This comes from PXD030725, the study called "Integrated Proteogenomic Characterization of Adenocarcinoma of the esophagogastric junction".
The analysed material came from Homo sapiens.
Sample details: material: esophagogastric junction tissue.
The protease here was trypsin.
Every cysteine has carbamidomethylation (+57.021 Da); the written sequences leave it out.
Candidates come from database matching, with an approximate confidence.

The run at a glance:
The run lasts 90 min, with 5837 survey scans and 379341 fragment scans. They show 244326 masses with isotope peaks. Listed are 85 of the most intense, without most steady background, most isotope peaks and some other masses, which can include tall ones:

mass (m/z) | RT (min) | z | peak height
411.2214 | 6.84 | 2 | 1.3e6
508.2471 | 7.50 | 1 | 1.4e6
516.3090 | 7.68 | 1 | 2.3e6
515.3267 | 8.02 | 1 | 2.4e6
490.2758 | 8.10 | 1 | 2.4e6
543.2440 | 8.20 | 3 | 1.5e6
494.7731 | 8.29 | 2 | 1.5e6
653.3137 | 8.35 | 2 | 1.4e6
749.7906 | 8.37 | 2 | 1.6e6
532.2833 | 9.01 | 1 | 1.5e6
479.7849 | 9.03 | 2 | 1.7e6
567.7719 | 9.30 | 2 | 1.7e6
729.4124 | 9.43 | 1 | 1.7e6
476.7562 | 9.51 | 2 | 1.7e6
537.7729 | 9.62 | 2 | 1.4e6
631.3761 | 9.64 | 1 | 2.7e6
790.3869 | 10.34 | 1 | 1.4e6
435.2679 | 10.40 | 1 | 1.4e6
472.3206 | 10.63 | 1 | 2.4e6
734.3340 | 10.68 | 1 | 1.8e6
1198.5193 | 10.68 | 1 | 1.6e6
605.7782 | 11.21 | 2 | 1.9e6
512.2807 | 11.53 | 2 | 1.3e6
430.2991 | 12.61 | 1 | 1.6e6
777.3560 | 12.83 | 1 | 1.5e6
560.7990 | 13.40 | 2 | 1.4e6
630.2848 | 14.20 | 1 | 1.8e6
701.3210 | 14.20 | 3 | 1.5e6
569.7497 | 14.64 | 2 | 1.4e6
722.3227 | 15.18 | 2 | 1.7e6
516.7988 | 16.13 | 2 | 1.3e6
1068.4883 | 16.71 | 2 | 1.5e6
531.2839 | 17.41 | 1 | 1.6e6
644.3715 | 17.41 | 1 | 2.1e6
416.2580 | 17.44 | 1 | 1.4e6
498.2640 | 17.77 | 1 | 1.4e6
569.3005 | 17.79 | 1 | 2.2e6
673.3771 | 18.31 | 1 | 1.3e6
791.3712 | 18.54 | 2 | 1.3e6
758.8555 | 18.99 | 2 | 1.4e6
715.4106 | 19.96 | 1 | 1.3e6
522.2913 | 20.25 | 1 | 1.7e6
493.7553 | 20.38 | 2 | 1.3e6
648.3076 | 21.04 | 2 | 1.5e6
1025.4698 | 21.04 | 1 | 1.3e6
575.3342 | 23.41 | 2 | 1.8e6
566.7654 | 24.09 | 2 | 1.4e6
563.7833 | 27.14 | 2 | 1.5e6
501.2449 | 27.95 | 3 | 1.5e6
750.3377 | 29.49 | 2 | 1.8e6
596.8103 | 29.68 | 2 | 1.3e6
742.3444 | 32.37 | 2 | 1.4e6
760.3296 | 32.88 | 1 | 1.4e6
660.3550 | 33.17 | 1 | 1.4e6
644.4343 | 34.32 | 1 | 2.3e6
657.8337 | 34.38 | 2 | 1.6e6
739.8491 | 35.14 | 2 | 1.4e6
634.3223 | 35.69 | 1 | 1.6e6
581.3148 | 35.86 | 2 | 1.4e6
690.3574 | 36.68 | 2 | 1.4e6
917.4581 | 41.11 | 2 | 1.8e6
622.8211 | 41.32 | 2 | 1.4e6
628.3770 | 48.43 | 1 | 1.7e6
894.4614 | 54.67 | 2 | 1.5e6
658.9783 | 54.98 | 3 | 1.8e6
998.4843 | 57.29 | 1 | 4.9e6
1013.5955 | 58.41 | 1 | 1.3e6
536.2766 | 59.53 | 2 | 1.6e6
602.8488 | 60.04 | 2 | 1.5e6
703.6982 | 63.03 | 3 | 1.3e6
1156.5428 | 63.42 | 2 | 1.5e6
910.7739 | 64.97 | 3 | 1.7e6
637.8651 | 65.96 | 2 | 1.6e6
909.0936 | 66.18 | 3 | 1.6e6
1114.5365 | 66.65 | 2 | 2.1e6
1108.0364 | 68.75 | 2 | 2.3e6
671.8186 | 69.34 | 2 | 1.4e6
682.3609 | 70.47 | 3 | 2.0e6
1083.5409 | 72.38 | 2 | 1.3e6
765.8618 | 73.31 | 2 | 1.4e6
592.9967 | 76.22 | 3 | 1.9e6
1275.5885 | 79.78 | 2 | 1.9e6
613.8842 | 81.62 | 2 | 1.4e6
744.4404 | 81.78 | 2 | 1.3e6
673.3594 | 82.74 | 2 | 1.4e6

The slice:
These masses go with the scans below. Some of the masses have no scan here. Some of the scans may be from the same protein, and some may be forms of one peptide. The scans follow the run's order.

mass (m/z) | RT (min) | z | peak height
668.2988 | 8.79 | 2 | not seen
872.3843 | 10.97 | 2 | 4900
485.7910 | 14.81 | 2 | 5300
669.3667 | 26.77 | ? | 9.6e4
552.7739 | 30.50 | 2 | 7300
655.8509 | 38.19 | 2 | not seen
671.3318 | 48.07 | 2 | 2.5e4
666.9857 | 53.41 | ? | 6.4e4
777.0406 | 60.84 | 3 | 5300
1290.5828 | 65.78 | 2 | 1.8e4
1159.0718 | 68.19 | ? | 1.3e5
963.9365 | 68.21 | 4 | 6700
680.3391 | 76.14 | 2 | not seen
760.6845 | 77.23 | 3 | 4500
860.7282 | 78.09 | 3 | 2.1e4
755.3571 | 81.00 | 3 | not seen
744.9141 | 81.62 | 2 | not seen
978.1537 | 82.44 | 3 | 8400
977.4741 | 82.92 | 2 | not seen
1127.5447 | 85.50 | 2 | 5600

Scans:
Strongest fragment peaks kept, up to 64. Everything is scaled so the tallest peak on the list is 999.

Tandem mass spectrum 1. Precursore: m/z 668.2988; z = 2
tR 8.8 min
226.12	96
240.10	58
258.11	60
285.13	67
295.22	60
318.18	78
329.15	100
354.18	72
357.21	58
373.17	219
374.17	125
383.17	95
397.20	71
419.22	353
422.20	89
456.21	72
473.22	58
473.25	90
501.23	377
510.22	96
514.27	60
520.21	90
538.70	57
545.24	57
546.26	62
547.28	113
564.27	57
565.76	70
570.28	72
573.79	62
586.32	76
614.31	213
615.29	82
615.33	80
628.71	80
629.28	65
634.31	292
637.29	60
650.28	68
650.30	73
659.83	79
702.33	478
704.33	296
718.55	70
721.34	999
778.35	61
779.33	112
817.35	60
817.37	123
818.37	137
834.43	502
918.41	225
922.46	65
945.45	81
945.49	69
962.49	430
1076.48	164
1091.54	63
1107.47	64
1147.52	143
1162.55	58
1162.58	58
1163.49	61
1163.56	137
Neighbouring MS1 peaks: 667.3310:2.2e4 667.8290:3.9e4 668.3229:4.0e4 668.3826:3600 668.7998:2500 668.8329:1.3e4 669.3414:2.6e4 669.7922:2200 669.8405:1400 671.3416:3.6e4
Candidates, best first: {"TSAGTTDPEEATR": "90%"}
Fragment assignments:
m/z 501.23: b6-18
m/z 702.33: y6
m/z 817.37: y7
m/z 918.41: y8
m/z 1076.48: y10
m/z 1147.52: y11
Likely co-fragmented peptide: ATAEQISSQTGNK (2+, m/z 667.83): y3 318.18, b4 373.17, y4 419.22, y5 547.28, b6 614.31, y6 634.31, y7 721.34, y8 834.43, y9 962.49

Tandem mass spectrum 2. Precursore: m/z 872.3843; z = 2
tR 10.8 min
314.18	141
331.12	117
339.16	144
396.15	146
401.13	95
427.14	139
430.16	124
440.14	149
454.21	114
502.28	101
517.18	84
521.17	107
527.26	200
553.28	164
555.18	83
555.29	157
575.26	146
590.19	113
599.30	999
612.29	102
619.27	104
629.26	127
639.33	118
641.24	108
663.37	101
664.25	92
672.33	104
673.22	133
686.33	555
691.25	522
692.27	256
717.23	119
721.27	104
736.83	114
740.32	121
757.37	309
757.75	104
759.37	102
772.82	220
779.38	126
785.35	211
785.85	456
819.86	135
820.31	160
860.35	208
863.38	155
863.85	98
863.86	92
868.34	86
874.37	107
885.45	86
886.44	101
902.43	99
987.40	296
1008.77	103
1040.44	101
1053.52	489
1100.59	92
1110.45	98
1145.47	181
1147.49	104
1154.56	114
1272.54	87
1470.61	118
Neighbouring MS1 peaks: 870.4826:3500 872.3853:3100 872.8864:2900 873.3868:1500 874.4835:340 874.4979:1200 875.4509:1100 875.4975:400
Candidates, best first: {"SSQDGDTPAQASPPEEK": "90%"}
Fragment assignments:
m/z 331.12: internal-SQD
m/z 401.13: b4-17
m/z 527.26: y10^2
m/z 599.30: y5
m/z 686.33: y6
m/z 691.25: b7
m/z 757.37: y7
m/z 785.35: y15^2
m/z 819.86: y16-18^2
m/z 863.38: parent-18^2
m/z 863.86: parent-17^2
m/z 885.45: y8
m/z 987.40: b10
m/z 1040.44: b11-18
m/z 1053.52: y10
m/z 1145.47: b12
m/z 1154.56: y11

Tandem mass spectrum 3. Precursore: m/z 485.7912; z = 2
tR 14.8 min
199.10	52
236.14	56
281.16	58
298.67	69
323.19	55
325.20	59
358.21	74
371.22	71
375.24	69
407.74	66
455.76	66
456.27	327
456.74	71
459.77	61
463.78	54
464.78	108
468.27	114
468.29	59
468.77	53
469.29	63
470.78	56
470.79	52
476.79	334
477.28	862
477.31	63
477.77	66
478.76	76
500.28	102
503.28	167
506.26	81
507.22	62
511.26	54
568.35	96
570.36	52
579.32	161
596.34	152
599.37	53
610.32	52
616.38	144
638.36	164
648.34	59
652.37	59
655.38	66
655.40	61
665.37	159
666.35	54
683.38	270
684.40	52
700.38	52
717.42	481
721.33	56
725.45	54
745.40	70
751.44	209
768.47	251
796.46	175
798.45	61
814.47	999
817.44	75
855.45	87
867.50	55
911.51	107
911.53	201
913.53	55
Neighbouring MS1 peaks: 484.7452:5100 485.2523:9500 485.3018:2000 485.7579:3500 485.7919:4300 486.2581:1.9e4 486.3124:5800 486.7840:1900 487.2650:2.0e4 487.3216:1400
Candidates, best first: {"RPTLQSLR": "99%"}
Fragment assignments:
m/z 298.67: b5^2
m/z 358.21: y3-17
m/z 375.24: y3
m/z 407.74: y7^2
m/z 468.29: b4
m/z 476.79: parent-18^2
m/z 477.28: parent-17^2
m/z 503.28: y4
m/z 579.32: b5-17
m/z 596.34: b5
m/z 616.38: y5
m/z 665.37: b6-18
m/z 666.35: b6-17
m/z 683.38: b6
m/z 700.38: y6-17
m/z 717.42: y6
m/z 796.46: b7
m/z 814.47: y7

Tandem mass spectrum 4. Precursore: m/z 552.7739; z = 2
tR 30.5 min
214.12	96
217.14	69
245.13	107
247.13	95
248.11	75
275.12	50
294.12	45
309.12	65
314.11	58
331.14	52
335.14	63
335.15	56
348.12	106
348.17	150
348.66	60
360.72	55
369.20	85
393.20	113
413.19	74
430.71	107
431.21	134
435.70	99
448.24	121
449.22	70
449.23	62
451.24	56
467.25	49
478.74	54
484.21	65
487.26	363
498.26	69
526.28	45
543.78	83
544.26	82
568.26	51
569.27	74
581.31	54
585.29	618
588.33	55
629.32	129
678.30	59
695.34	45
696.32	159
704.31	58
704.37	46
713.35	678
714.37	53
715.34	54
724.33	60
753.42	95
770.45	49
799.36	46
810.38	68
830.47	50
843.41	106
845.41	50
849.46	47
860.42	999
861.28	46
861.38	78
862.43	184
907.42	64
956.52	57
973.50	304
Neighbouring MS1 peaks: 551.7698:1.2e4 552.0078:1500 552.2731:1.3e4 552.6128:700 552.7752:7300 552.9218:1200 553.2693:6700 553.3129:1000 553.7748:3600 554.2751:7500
Candidates, best first: {"MLFQHLCR": "99%"}
Fragment assignments:
m/z 217.14: a2
m/z 245.13: b2
m/z 335.15: y2
m/z 348.66: y5-17^2
m/z 413.19: internal-FQH
m/z 430.71: y6^2
m/z 431.21: y3-17
m/z 448.24: y3
m/z 478.74: y7-17^2
m/z 487.26: y7^2
m/z 526.28: internal-LFQH
m/z 543.78: parent-18^2
m/z 544.26: parent-17^2
m/z 568.26: y4-17
m/z 585.29: y4
m/z 696.32: y5-17
m/z 713.35: y5
m/z 843.41: y6-17
m/z 860.42: y6
m/z 973.50: y7

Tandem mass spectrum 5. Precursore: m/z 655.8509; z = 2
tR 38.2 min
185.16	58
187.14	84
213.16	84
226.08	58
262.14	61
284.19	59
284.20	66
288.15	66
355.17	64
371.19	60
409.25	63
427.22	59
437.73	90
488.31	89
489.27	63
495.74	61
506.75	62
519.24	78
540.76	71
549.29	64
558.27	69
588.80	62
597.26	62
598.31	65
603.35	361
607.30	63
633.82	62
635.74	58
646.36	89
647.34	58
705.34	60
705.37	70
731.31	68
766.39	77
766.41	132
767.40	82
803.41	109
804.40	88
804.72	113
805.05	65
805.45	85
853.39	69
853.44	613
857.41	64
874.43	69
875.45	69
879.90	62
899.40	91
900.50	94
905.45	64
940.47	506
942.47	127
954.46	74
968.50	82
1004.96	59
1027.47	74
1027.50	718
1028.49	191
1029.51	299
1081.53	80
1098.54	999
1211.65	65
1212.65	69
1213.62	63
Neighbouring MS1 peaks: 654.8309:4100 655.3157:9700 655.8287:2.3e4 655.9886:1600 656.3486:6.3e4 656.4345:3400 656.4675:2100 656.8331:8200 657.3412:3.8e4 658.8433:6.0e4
Candidates, best first: {"VLASSSYDLTVR": "99%"}
Fragment assignments:
m/z 213.16: b2
m/z 284.20: b3
m/z 427.22: y7^2
m/z 488.31: y4
m/z 603.35: y5
m/z 647.34: parent-17^2
m/z 766.41: y6
m/z 853.44: y7
m/z 940.47: y8
m/z 1027.50: y9
m/z 1081.53: y10-17
m/z 1098.54: y10

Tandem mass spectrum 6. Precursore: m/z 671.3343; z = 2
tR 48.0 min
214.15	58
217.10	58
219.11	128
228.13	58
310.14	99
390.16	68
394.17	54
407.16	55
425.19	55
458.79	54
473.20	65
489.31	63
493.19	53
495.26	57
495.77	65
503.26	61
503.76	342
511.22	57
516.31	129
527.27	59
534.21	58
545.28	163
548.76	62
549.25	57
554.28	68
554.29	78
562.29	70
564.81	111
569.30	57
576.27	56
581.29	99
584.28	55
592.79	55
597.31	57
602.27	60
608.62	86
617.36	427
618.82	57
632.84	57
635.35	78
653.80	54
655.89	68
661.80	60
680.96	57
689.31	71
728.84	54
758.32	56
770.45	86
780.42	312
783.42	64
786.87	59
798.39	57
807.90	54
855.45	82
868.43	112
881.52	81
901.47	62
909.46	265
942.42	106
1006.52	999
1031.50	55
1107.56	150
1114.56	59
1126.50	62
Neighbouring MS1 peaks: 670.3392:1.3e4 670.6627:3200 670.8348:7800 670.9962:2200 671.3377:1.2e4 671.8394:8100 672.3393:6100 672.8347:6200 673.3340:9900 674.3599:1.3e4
Candidates, best first: {"FSTPEYTVELR": "99%"}
Fragment assignments:
m/z 217.10: b2-18
m/z 503.76: y8^2
m/z 545.28: y9-18^2
m/z 554.29: y9^2
m/z 617.36: y5
m/z 780.42: y6
m/z 909.46: y7
m/z 1006.52: y8
m/z 1107.56: y9

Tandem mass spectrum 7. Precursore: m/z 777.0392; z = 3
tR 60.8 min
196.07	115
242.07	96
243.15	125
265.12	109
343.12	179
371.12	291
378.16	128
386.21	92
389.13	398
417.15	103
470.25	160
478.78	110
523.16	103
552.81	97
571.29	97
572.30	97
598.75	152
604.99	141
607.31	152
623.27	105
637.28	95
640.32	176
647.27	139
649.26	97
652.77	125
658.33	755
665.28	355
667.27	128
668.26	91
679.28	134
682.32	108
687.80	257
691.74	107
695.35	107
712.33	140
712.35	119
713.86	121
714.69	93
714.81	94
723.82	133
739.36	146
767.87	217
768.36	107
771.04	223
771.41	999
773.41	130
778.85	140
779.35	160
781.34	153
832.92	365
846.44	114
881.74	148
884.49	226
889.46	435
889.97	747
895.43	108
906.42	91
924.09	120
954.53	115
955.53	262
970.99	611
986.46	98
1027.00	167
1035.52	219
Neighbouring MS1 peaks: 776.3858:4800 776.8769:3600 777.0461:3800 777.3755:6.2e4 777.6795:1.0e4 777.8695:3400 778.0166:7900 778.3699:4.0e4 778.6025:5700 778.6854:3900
Candidates, best first: {"DGSEYLIQHDSEAIISTWHK": "99%"}
Fragment assignments:
m/z 242.07: b3-18
m/z 371.12: b4-18
m/z 386.21: y6^2
m/z 389.13: b4
m/z 470.25: y3
m/z 571.29: y4
m/z 623.27: b11^2
m/z 637.28: a6
m/z 640.32: y5-18
m/z 647.27: b6-18
m/z 658.33: y5
m/z 665.28: b6
m/z 679.28: b12-17^2
m/z 687.80: b12^2
m/z 712.35: y12^2
m/z 714.81: b13-17^2
m/z 767.87: y13-17^2
m/z 771.04: parent-18^3
m/z 771.41: y6
m/z 832.92: y14^2
m/z 884.49: y7
m/z 889.46: y15^2
m/z 889.97: y15^2+i
m/z 906.42: b8
m/z 955.53: y8
m/z 970.99: y16^2
m/z 1027.00: y17-17^2
m/z 1035.52: y17^2

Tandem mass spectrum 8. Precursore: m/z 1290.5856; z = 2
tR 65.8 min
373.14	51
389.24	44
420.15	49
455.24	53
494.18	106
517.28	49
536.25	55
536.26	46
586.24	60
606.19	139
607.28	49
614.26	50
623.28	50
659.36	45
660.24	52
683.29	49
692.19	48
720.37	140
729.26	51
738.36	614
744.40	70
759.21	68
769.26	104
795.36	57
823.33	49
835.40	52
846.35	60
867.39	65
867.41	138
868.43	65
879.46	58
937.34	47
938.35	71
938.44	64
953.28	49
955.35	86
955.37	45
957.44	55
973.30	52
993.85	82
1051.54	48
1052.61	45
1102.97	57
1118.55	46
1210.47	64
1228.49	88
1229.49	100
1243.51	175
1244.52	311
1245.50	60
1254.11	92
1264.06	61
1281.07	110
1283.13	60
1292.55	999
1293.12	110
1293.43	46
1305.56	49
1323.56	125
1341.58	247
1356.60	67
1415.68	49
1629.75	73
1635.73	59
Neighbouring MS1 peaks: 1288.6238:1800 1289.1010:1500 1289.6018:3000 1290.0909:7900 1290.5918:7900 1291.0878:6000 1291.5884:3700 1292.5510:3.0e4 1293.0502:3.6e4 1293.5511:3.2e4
Candidates, best first: {"LCYVALDFEQEMAMAASSSSLEK": "90%"}
Fragment assignments:
m/z 389.24: y3
m/z 536.25: b4
m/z 607.28: b5
m/z 720.37: b6
m/z 835.40: b7
m/z 879.46: y9
m/z 1323.56: y13-18
m/z 1341.58: y13

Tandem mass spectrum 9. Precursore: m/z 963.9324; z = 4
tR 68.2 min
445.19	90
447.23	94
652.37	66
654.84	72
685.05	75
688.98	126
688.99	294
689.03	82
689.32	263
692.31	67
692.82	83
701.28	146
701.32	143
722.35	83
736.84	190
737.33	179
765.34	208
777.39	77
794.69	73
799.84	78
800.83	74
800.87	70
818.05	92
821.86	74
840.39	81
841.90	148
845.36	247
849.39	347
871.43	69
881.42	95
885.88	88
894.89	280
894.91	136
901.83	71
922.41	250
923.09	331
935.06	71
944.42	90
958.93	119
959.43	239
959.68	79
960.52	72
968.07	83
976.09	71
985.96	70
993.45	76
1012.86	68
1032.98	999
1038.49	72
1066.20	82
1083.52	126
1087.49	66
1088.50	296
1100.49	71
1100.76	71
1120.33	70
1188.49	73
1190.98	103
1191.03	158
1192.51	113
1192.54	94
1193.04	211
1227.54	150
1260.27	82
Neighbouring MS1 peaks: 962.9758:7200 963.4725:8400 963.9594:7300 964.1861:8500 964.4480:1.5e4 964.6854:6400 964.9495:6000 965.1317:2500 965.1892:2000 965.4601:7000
Candidates, best first: {"AVEFHEDLFPDTAGCVPATDPHSWWAGDNQQVQK": "60%"}
Fragment assignments:
m/z 447.23: b4
m/z 688.99: y18^3
m/z 692.31: b12-18^2
m/z 692.82: b12-18^2+i
m/z 701.32: b12^2
m/z 736.84: b13^2
m/z 765.34: b14^2
m/z 818.05: y22^3
m/z 845.36: b15^2
m/z 885.88: b16-18^2
m/z 894.89: b16^2
m/z 922.41: y25^3
m/z 959.43: parent-18^4
m/z 959.68: parent-17^4
m/z 1032.98: y18^2
m/z 1088.50: b9
m/z 1191.03: y21^2

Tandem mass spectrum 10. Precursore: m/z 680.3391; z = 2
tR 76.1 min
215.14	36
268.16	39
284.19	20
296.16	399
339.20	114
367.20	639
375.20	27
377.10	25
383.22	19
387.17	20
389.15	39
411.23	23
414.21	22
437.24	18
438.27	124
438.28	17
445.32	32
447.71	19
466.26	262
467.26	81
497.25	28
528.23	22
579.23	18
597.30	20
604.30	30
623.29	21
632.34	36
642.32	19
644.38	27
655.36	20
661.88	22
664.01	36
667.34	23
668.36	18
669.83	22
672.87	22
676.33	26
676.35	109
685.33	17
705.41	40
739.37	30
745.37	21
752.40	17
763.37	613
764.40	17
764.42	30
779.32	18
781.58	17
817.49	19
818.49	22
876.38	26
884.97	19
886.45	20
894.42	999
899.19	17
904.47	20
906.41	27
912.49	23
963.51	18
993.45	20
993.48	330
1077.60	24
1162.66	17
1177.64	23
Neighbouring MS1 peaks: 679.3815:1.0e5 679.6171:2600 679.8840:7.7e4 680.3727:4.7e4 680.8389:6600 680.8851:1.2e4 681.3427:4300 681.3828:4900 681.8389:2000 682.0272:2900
Candidates, best first: {"[-17.0265]-QALAVMSCEVLR": "90%"}
Fragment assignments:
m/z 268.16: a3
m/z 284.19: internal-LAV
m/z 296.16: b3
m/z 339.20: a4
m/z 367.20: b4
m/z 438.27: a5
m/z 447.71: y7^2
m/z 466.26: b5
m/z 497.25: y8^2
m/z 597.30: b6
m/z 676.35: y5
m/z 745.37: y6-18
m/z 763.37: y6
m/z 894.42: y7
m/z 993.48: y8

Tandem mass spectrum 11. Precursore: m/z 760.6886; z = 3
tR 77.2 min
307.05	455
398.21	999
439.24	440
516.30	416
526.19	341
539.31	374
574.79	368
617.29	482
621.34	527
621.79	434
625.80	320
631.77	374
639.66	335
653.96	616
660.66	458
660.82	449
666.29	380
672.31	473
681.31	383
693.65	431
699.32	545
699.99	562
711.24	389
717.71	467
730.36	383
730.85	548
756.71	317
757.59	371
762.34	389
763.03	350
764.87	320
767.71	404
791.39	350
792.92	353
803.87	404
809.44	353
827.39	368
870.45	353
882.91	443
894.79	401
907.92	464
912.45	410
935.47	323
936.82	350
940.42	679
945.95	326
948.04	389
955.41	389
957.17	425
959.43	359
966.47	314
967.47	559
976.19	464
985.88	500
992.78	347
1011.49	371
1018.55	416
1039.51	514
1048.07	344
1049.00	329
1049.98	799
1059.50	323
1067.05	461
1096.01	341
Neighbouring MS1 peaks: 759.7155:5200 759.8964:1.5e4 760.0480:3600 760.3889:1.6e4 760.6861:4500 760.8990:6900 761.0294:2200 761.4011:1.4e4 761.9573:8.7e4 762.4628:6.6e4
Candidates, best first: {"LAWM[+15.9949]GTWEHLVSTGFNQMR": "60%"}
Fragment assignments:
m/z 699.32: y17^3
m/z 764.87: b13^2
m/z 940.42: y8
m/z 1039.51: y9

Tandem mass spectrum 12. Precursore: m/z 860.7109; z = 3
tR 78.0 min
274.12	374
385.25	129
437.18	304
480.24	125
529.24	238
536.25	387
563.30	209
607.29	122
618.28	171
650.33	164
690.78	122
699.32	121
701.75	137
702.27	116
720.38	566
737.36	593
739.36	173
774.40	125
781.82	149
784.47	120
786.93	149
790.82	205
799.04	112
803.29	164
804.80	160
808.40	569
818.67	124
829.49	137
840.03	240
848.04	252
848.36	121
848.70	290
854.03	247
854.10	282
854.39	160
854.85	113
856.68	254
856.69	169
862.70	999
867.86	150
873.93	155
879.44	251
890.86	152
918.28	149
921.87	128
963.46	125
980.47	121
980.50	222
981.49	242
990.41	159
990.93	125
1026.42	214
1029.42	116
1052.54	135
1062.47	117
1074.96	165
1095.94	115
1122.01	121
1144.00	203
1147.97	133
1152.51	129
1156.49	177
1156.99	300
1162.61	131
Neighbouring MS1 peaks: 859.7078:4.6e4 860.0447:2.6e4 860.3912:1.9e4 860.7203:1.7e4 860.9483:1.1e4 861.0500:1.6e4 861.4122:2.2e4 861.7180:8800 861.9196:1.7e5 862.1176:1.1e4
The same neutral mass as scan 8, in a different charge state, but 12 min later. The peaks in common include scan 8's b4, b5, b6 and y9.
Candidates, best first: {"LCYVALDFEQEMAMAASSSSLEK": "90%"}
Fragment assignments:
m/z 274.12: b2
m/z 437.18: b3
m/z 536.25: b4
m/z 563.30: y5
m/z 607.29: b5
m/z 650.33: y6
m/z 720.38: b6
m/z 737.36: y7
m/z 808.40: y8
m/z 879.44: y9

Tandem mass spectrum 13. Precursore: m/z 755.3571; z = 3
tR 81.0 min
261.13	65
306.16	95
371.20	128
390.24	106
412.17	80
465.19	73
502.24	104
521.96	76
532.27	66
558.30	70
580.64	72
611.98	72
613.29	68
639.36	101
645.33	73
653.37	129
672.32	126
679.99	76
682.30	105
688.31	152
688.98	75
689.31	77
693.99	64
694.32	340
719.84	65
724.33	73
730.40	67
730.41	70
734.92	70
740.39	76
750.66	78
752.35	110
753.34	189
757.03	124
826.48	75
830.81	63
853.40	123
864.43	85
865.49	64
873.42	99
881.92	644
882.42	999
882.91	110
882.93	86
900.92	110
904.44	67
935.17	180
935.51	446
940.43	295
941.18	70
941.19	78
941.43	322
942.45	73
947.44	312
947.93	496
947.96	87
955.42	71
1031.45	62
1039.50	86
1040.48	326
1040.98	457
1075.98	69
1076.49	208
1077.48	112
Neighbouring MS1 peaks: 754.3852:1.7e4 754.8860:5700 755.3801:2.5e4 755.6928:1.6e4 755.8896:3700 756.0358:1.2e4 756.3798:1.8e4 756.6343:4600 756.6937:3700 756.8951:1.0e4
Candidates, best first: {"LAWMGTWEHLVSTGFNQMR": "99%"}
Fragment assignments:
m/z 306.16: y2
m/z 371.20: b3
m/z 502.24: b4
m/z 613.29: b10^2
m/z 645.33: y11^2
m/z 752.35: y6
m/z 853.40: y7
m/z 873.42: y15-17^2
m/z 881.92: y15^2
m/z 882.42: y15^2+i
m/z 940.43: y8
m/z 941.43: y8+i
m/z 947.44: y16^2
m/z 947.93: y16^2+i
m/z 1039.50: y9
m/z 1040.48: y17^2
m/z 1040.98: y17^2+i
m/z 1075.98: y18^2

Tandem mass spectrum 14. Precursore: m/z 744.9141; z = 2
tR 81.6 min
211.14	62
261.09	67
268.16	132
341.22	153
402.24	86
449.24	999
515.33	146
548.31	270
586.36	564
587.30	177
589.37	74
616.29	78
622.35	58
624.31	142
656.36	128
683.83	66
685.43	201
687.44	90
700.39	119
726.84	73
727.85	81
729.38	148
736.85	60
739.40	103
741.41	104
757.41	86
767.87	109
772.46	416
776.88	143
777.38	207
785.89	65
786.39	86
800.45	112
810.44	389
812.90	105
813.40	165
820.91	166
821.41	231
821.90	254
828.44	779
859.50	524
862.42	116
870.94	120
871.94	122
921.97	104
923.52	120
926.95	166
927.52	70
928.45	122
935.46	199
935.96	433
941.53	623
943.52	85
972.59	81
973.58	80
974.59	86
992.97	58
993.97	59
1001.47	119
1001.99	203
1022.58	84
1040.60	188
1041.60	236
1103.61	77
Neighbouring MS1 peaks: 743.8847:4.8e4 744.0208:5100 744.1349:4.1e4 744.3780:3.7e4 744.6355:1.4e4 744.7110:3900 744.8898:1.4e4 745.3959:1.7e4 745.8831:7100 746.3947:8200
Candidates, best first: {"VLQLSDTAIVPIGY": "90%"}
Fragment assignments:
m/z 268.16: internal-PIG
m/z 341.22: b3
m/z 449.24: y4
m/z 548.31: y5
m/z 656.36: b6
m/z 739.40: b7-18
m/z 757.41: b7
m/z 800.45: a8
m/z 810.44: b8-18
m/z 828.44: b8
m/z 923.52: b9-18
m/z 941.53: b9
m/z 1022.58: b10-18
m/z 1040.60: b10
m/z 1041.60: b10+i

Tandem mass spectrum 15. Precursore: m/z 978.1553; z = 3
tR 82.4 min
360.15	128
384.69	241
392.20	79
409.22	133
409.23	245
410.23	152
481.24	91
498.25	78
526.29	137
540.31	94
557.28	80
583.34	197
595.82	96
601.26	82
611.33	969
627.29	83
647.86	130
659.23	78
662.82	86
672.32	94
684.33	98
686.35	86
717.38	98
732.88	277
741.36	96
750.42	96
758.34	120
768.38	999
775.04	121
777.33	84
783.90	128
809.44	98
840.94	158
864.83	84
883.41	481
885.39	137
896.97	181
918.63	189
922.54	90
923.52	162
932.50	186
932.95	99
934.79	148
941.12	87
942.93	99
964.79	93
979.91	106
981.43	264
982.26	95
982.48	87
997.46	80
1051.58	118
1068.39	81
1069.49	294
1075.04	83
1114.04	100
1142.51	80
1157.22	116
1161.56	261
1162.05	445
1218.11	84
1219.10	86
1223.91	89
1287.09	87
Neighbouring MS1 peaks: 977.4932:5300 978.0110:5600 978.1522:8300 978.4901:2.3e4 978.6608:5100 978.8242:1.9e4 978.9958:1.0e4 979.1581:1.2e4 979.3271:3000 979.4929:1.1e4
Candidates, best first: {"LPDTALPTLQN[+0.9840]GAAVTDLAWDPFDPHR": "80%", "LPDTALPTLQ[+0.9840]NGAAVTDLAWDPFDPHR": "10%"}
Too few site-determining ions to place the modification firmly.
Fragment assignments (best match):
m/z 384.69: y6^2
m/z 392.20: y3-17
m/z 409.23: y3
m/z 768.38: y6
m/z 809.44: b8
m/z 883.41: y7
m/z 997.46: y18-17^2
m/z 1069.49: y8
m/z 1161.56: y21^2
m/z 1162.05: y21^2+i
m/z 1218.11: y22^2

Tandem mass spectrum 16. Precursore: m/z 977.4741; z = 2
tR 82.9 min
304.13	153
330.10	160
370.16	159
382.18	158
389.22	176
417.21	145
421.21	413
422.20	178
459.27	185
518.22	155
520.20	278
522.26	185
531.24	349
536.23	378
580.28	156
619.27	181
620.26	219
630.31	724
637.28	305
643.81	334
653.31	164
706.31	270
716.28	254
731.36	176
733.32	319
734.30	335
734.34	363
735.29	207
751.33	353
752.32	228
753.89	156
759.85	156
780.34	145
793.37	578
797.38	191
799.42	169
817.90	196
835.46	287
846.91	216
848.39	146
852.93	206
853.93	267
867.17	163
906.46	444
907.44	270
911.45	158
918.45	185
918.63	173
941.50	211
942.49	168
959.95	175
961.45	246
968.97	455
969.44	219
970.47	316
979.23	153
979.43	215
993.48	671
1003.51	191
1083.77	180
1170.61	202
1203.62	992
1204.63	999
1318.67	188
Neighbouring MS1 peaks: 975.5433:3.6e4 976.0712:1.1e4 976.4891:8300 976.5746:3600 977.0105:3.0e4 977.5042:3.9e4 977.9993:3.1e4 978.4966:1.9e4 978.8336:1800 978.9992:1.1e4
Candidates, best first: {"YSAVDTNPLSLYVMHPF": "99%"}
Fragment assignments:
m/z 304.13: b3-18
m/z 382.18: y3-18
m/z 421.21: b4
m/z 518.22: b5-18
m/z 531.24: y4
m/z 536.23: b5
m/z 619.27: b6-18
m/z 630.31: y5
m/z 637.28: b6
m/z 733.32: b7-18
m/z 734.30: b7-17
m/z 751.33: b7
m/z 793.37: y6
m/z 848.39: b8
m/z 906.46: y7
m/z 961.45: b9
m/z 968.97: parent-17^2
m/z 993.48: y8
m/z 1203.62: y10
m/z 1204.63: y10+i

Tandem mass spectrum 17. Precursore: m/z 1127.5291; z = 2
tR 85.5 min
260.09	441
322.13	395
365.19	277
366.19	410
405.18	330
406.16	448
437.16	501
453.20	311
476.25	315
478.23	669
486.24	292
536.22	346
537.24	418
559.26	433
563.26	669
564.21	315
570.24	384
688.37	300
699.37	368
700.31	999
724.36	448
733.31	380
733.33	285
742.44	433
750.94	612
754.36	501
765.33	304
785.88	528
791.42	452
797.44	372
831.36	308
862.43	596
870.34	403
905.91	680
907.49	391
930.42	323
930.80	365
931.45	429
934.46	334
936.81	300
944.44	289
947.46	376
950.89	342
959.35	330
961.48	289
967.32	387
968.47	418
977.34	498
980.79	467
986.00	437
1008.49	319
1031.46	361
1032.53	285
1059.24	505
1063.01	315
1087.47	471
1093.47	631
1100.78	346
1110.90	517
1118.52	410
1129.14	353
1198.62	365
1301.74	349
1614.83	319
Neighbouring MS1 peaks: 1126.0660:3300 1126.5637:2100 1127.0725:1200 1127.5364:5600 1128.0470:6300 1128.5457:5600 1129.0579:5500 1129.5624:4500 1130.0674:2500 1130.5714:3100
Against scan 16, the neutral mass is about 300.11 Da heavier. Recurring here: scan 16's b5. Moved by the same mass: that scan's y4 to 831.36 (y6 here), y5 to 930.42 (y7 here), y6 to 1093.47 (y8 here).
Candidates, best first: {"YSAVDTNPLSLYVMHPFWN": "90%"}
Fragment assignments:
m/z 322.13: b3
m/z 536.22: b5
m/z 563.26: y4
m/z 700.31: y5
m/z 733.31: b7-18
m/z 831.36: y6
m/z 930.42: y7
m/z 944.44: b9-17
m/z 961.48: b9
m/z 968.47: b17^2
m/z 1031.46: b10-17
m/z 1093.47: y8
m/z 1118.52: parent-18^2

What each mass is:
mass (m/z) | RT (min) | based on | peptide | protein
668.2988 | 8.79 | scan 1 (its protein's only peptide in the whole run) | TSAGTTDPEEATR | MAP7 (rests on one peptide)
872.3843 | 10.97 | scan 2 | SSQDGDTPAQASPPEEK | ARHGAP27
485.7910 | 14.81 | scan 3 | RPTLQSLR | ARHGAP27
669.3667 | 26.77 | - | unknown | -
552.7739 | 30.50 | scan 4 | MLFQHLCR | ARHGAP27
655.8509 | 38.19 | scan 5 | VLASSSYDLTVR | CORO7
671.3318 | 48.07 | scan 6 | FSTPEYTVELR | ARHGAP27
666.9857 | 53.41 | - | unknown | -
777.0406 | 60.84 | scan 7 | DGSEYLIQHDSEAIISTWHK | ARHGAP27
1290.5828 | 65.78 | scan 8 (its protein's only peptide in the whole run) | LCYVALDFEQEMAMAASSSSLEK | POTEI (rests on one peptide)
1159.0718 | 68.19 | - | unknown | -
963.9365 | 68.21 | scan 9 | AVEFHEDLFPDTAGCVPATDPHSWWAGDNQQVQK (uncertain) | CORO7, if the peptide is right
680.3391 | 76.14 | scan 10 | [-17.0265]-QALAVMSCEVLR | CORO7
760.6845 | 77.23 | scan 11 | LAWM[+15.9949]GTWEHLVSTGFNQMR (uncertain) | CORO7, if the peptide is right
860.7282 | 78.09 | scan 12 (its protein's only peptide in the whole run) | LCYVALDFEQEMAMAASSSSLEK | POTEI (rests on one peptide)
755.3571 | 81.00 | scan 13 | LAWMGTWEHLVSTGFNQMR | CORO7
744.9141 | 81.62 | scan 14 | VLQLSDTAIVPIGY | CORO7
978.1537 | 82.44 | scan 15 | LPDTALPTLQN[+0.9840]GAAVTDLAWDPFDPHR (site uncertain) | CORO7
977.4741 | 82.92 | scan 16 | YSAVDTNPLSLYVMHPF | SELENOI
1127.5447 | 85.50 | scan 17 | YSAVDTNPLSLYVMHPFWN | SELENOI

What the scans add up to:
- Scans 2, 3, 4, 6 and 7: 5 peptides of Rho GTPase-activating protein 27 (ARHGAP27, Q6ZUM4). These scans cover residues 455-471, 552-562, 586-605, 678-685 and 824-831 of its 889 residues.
- Scans 5, 10, 13, 14 and 15: 5 peptides of Coronin-7 (CORO7, P57737). These scans cover residues 218-236, 318-343, 533-559 and 609-620 of its 925 residues. Scans 9 and 11 may belong here too.
- Scans 16 and 17: 2 peptides of Ethanolaminephosphotransferase 1 (SELENOI, Q9C0D9). These scans cover residues 20-38 of its 397 residues.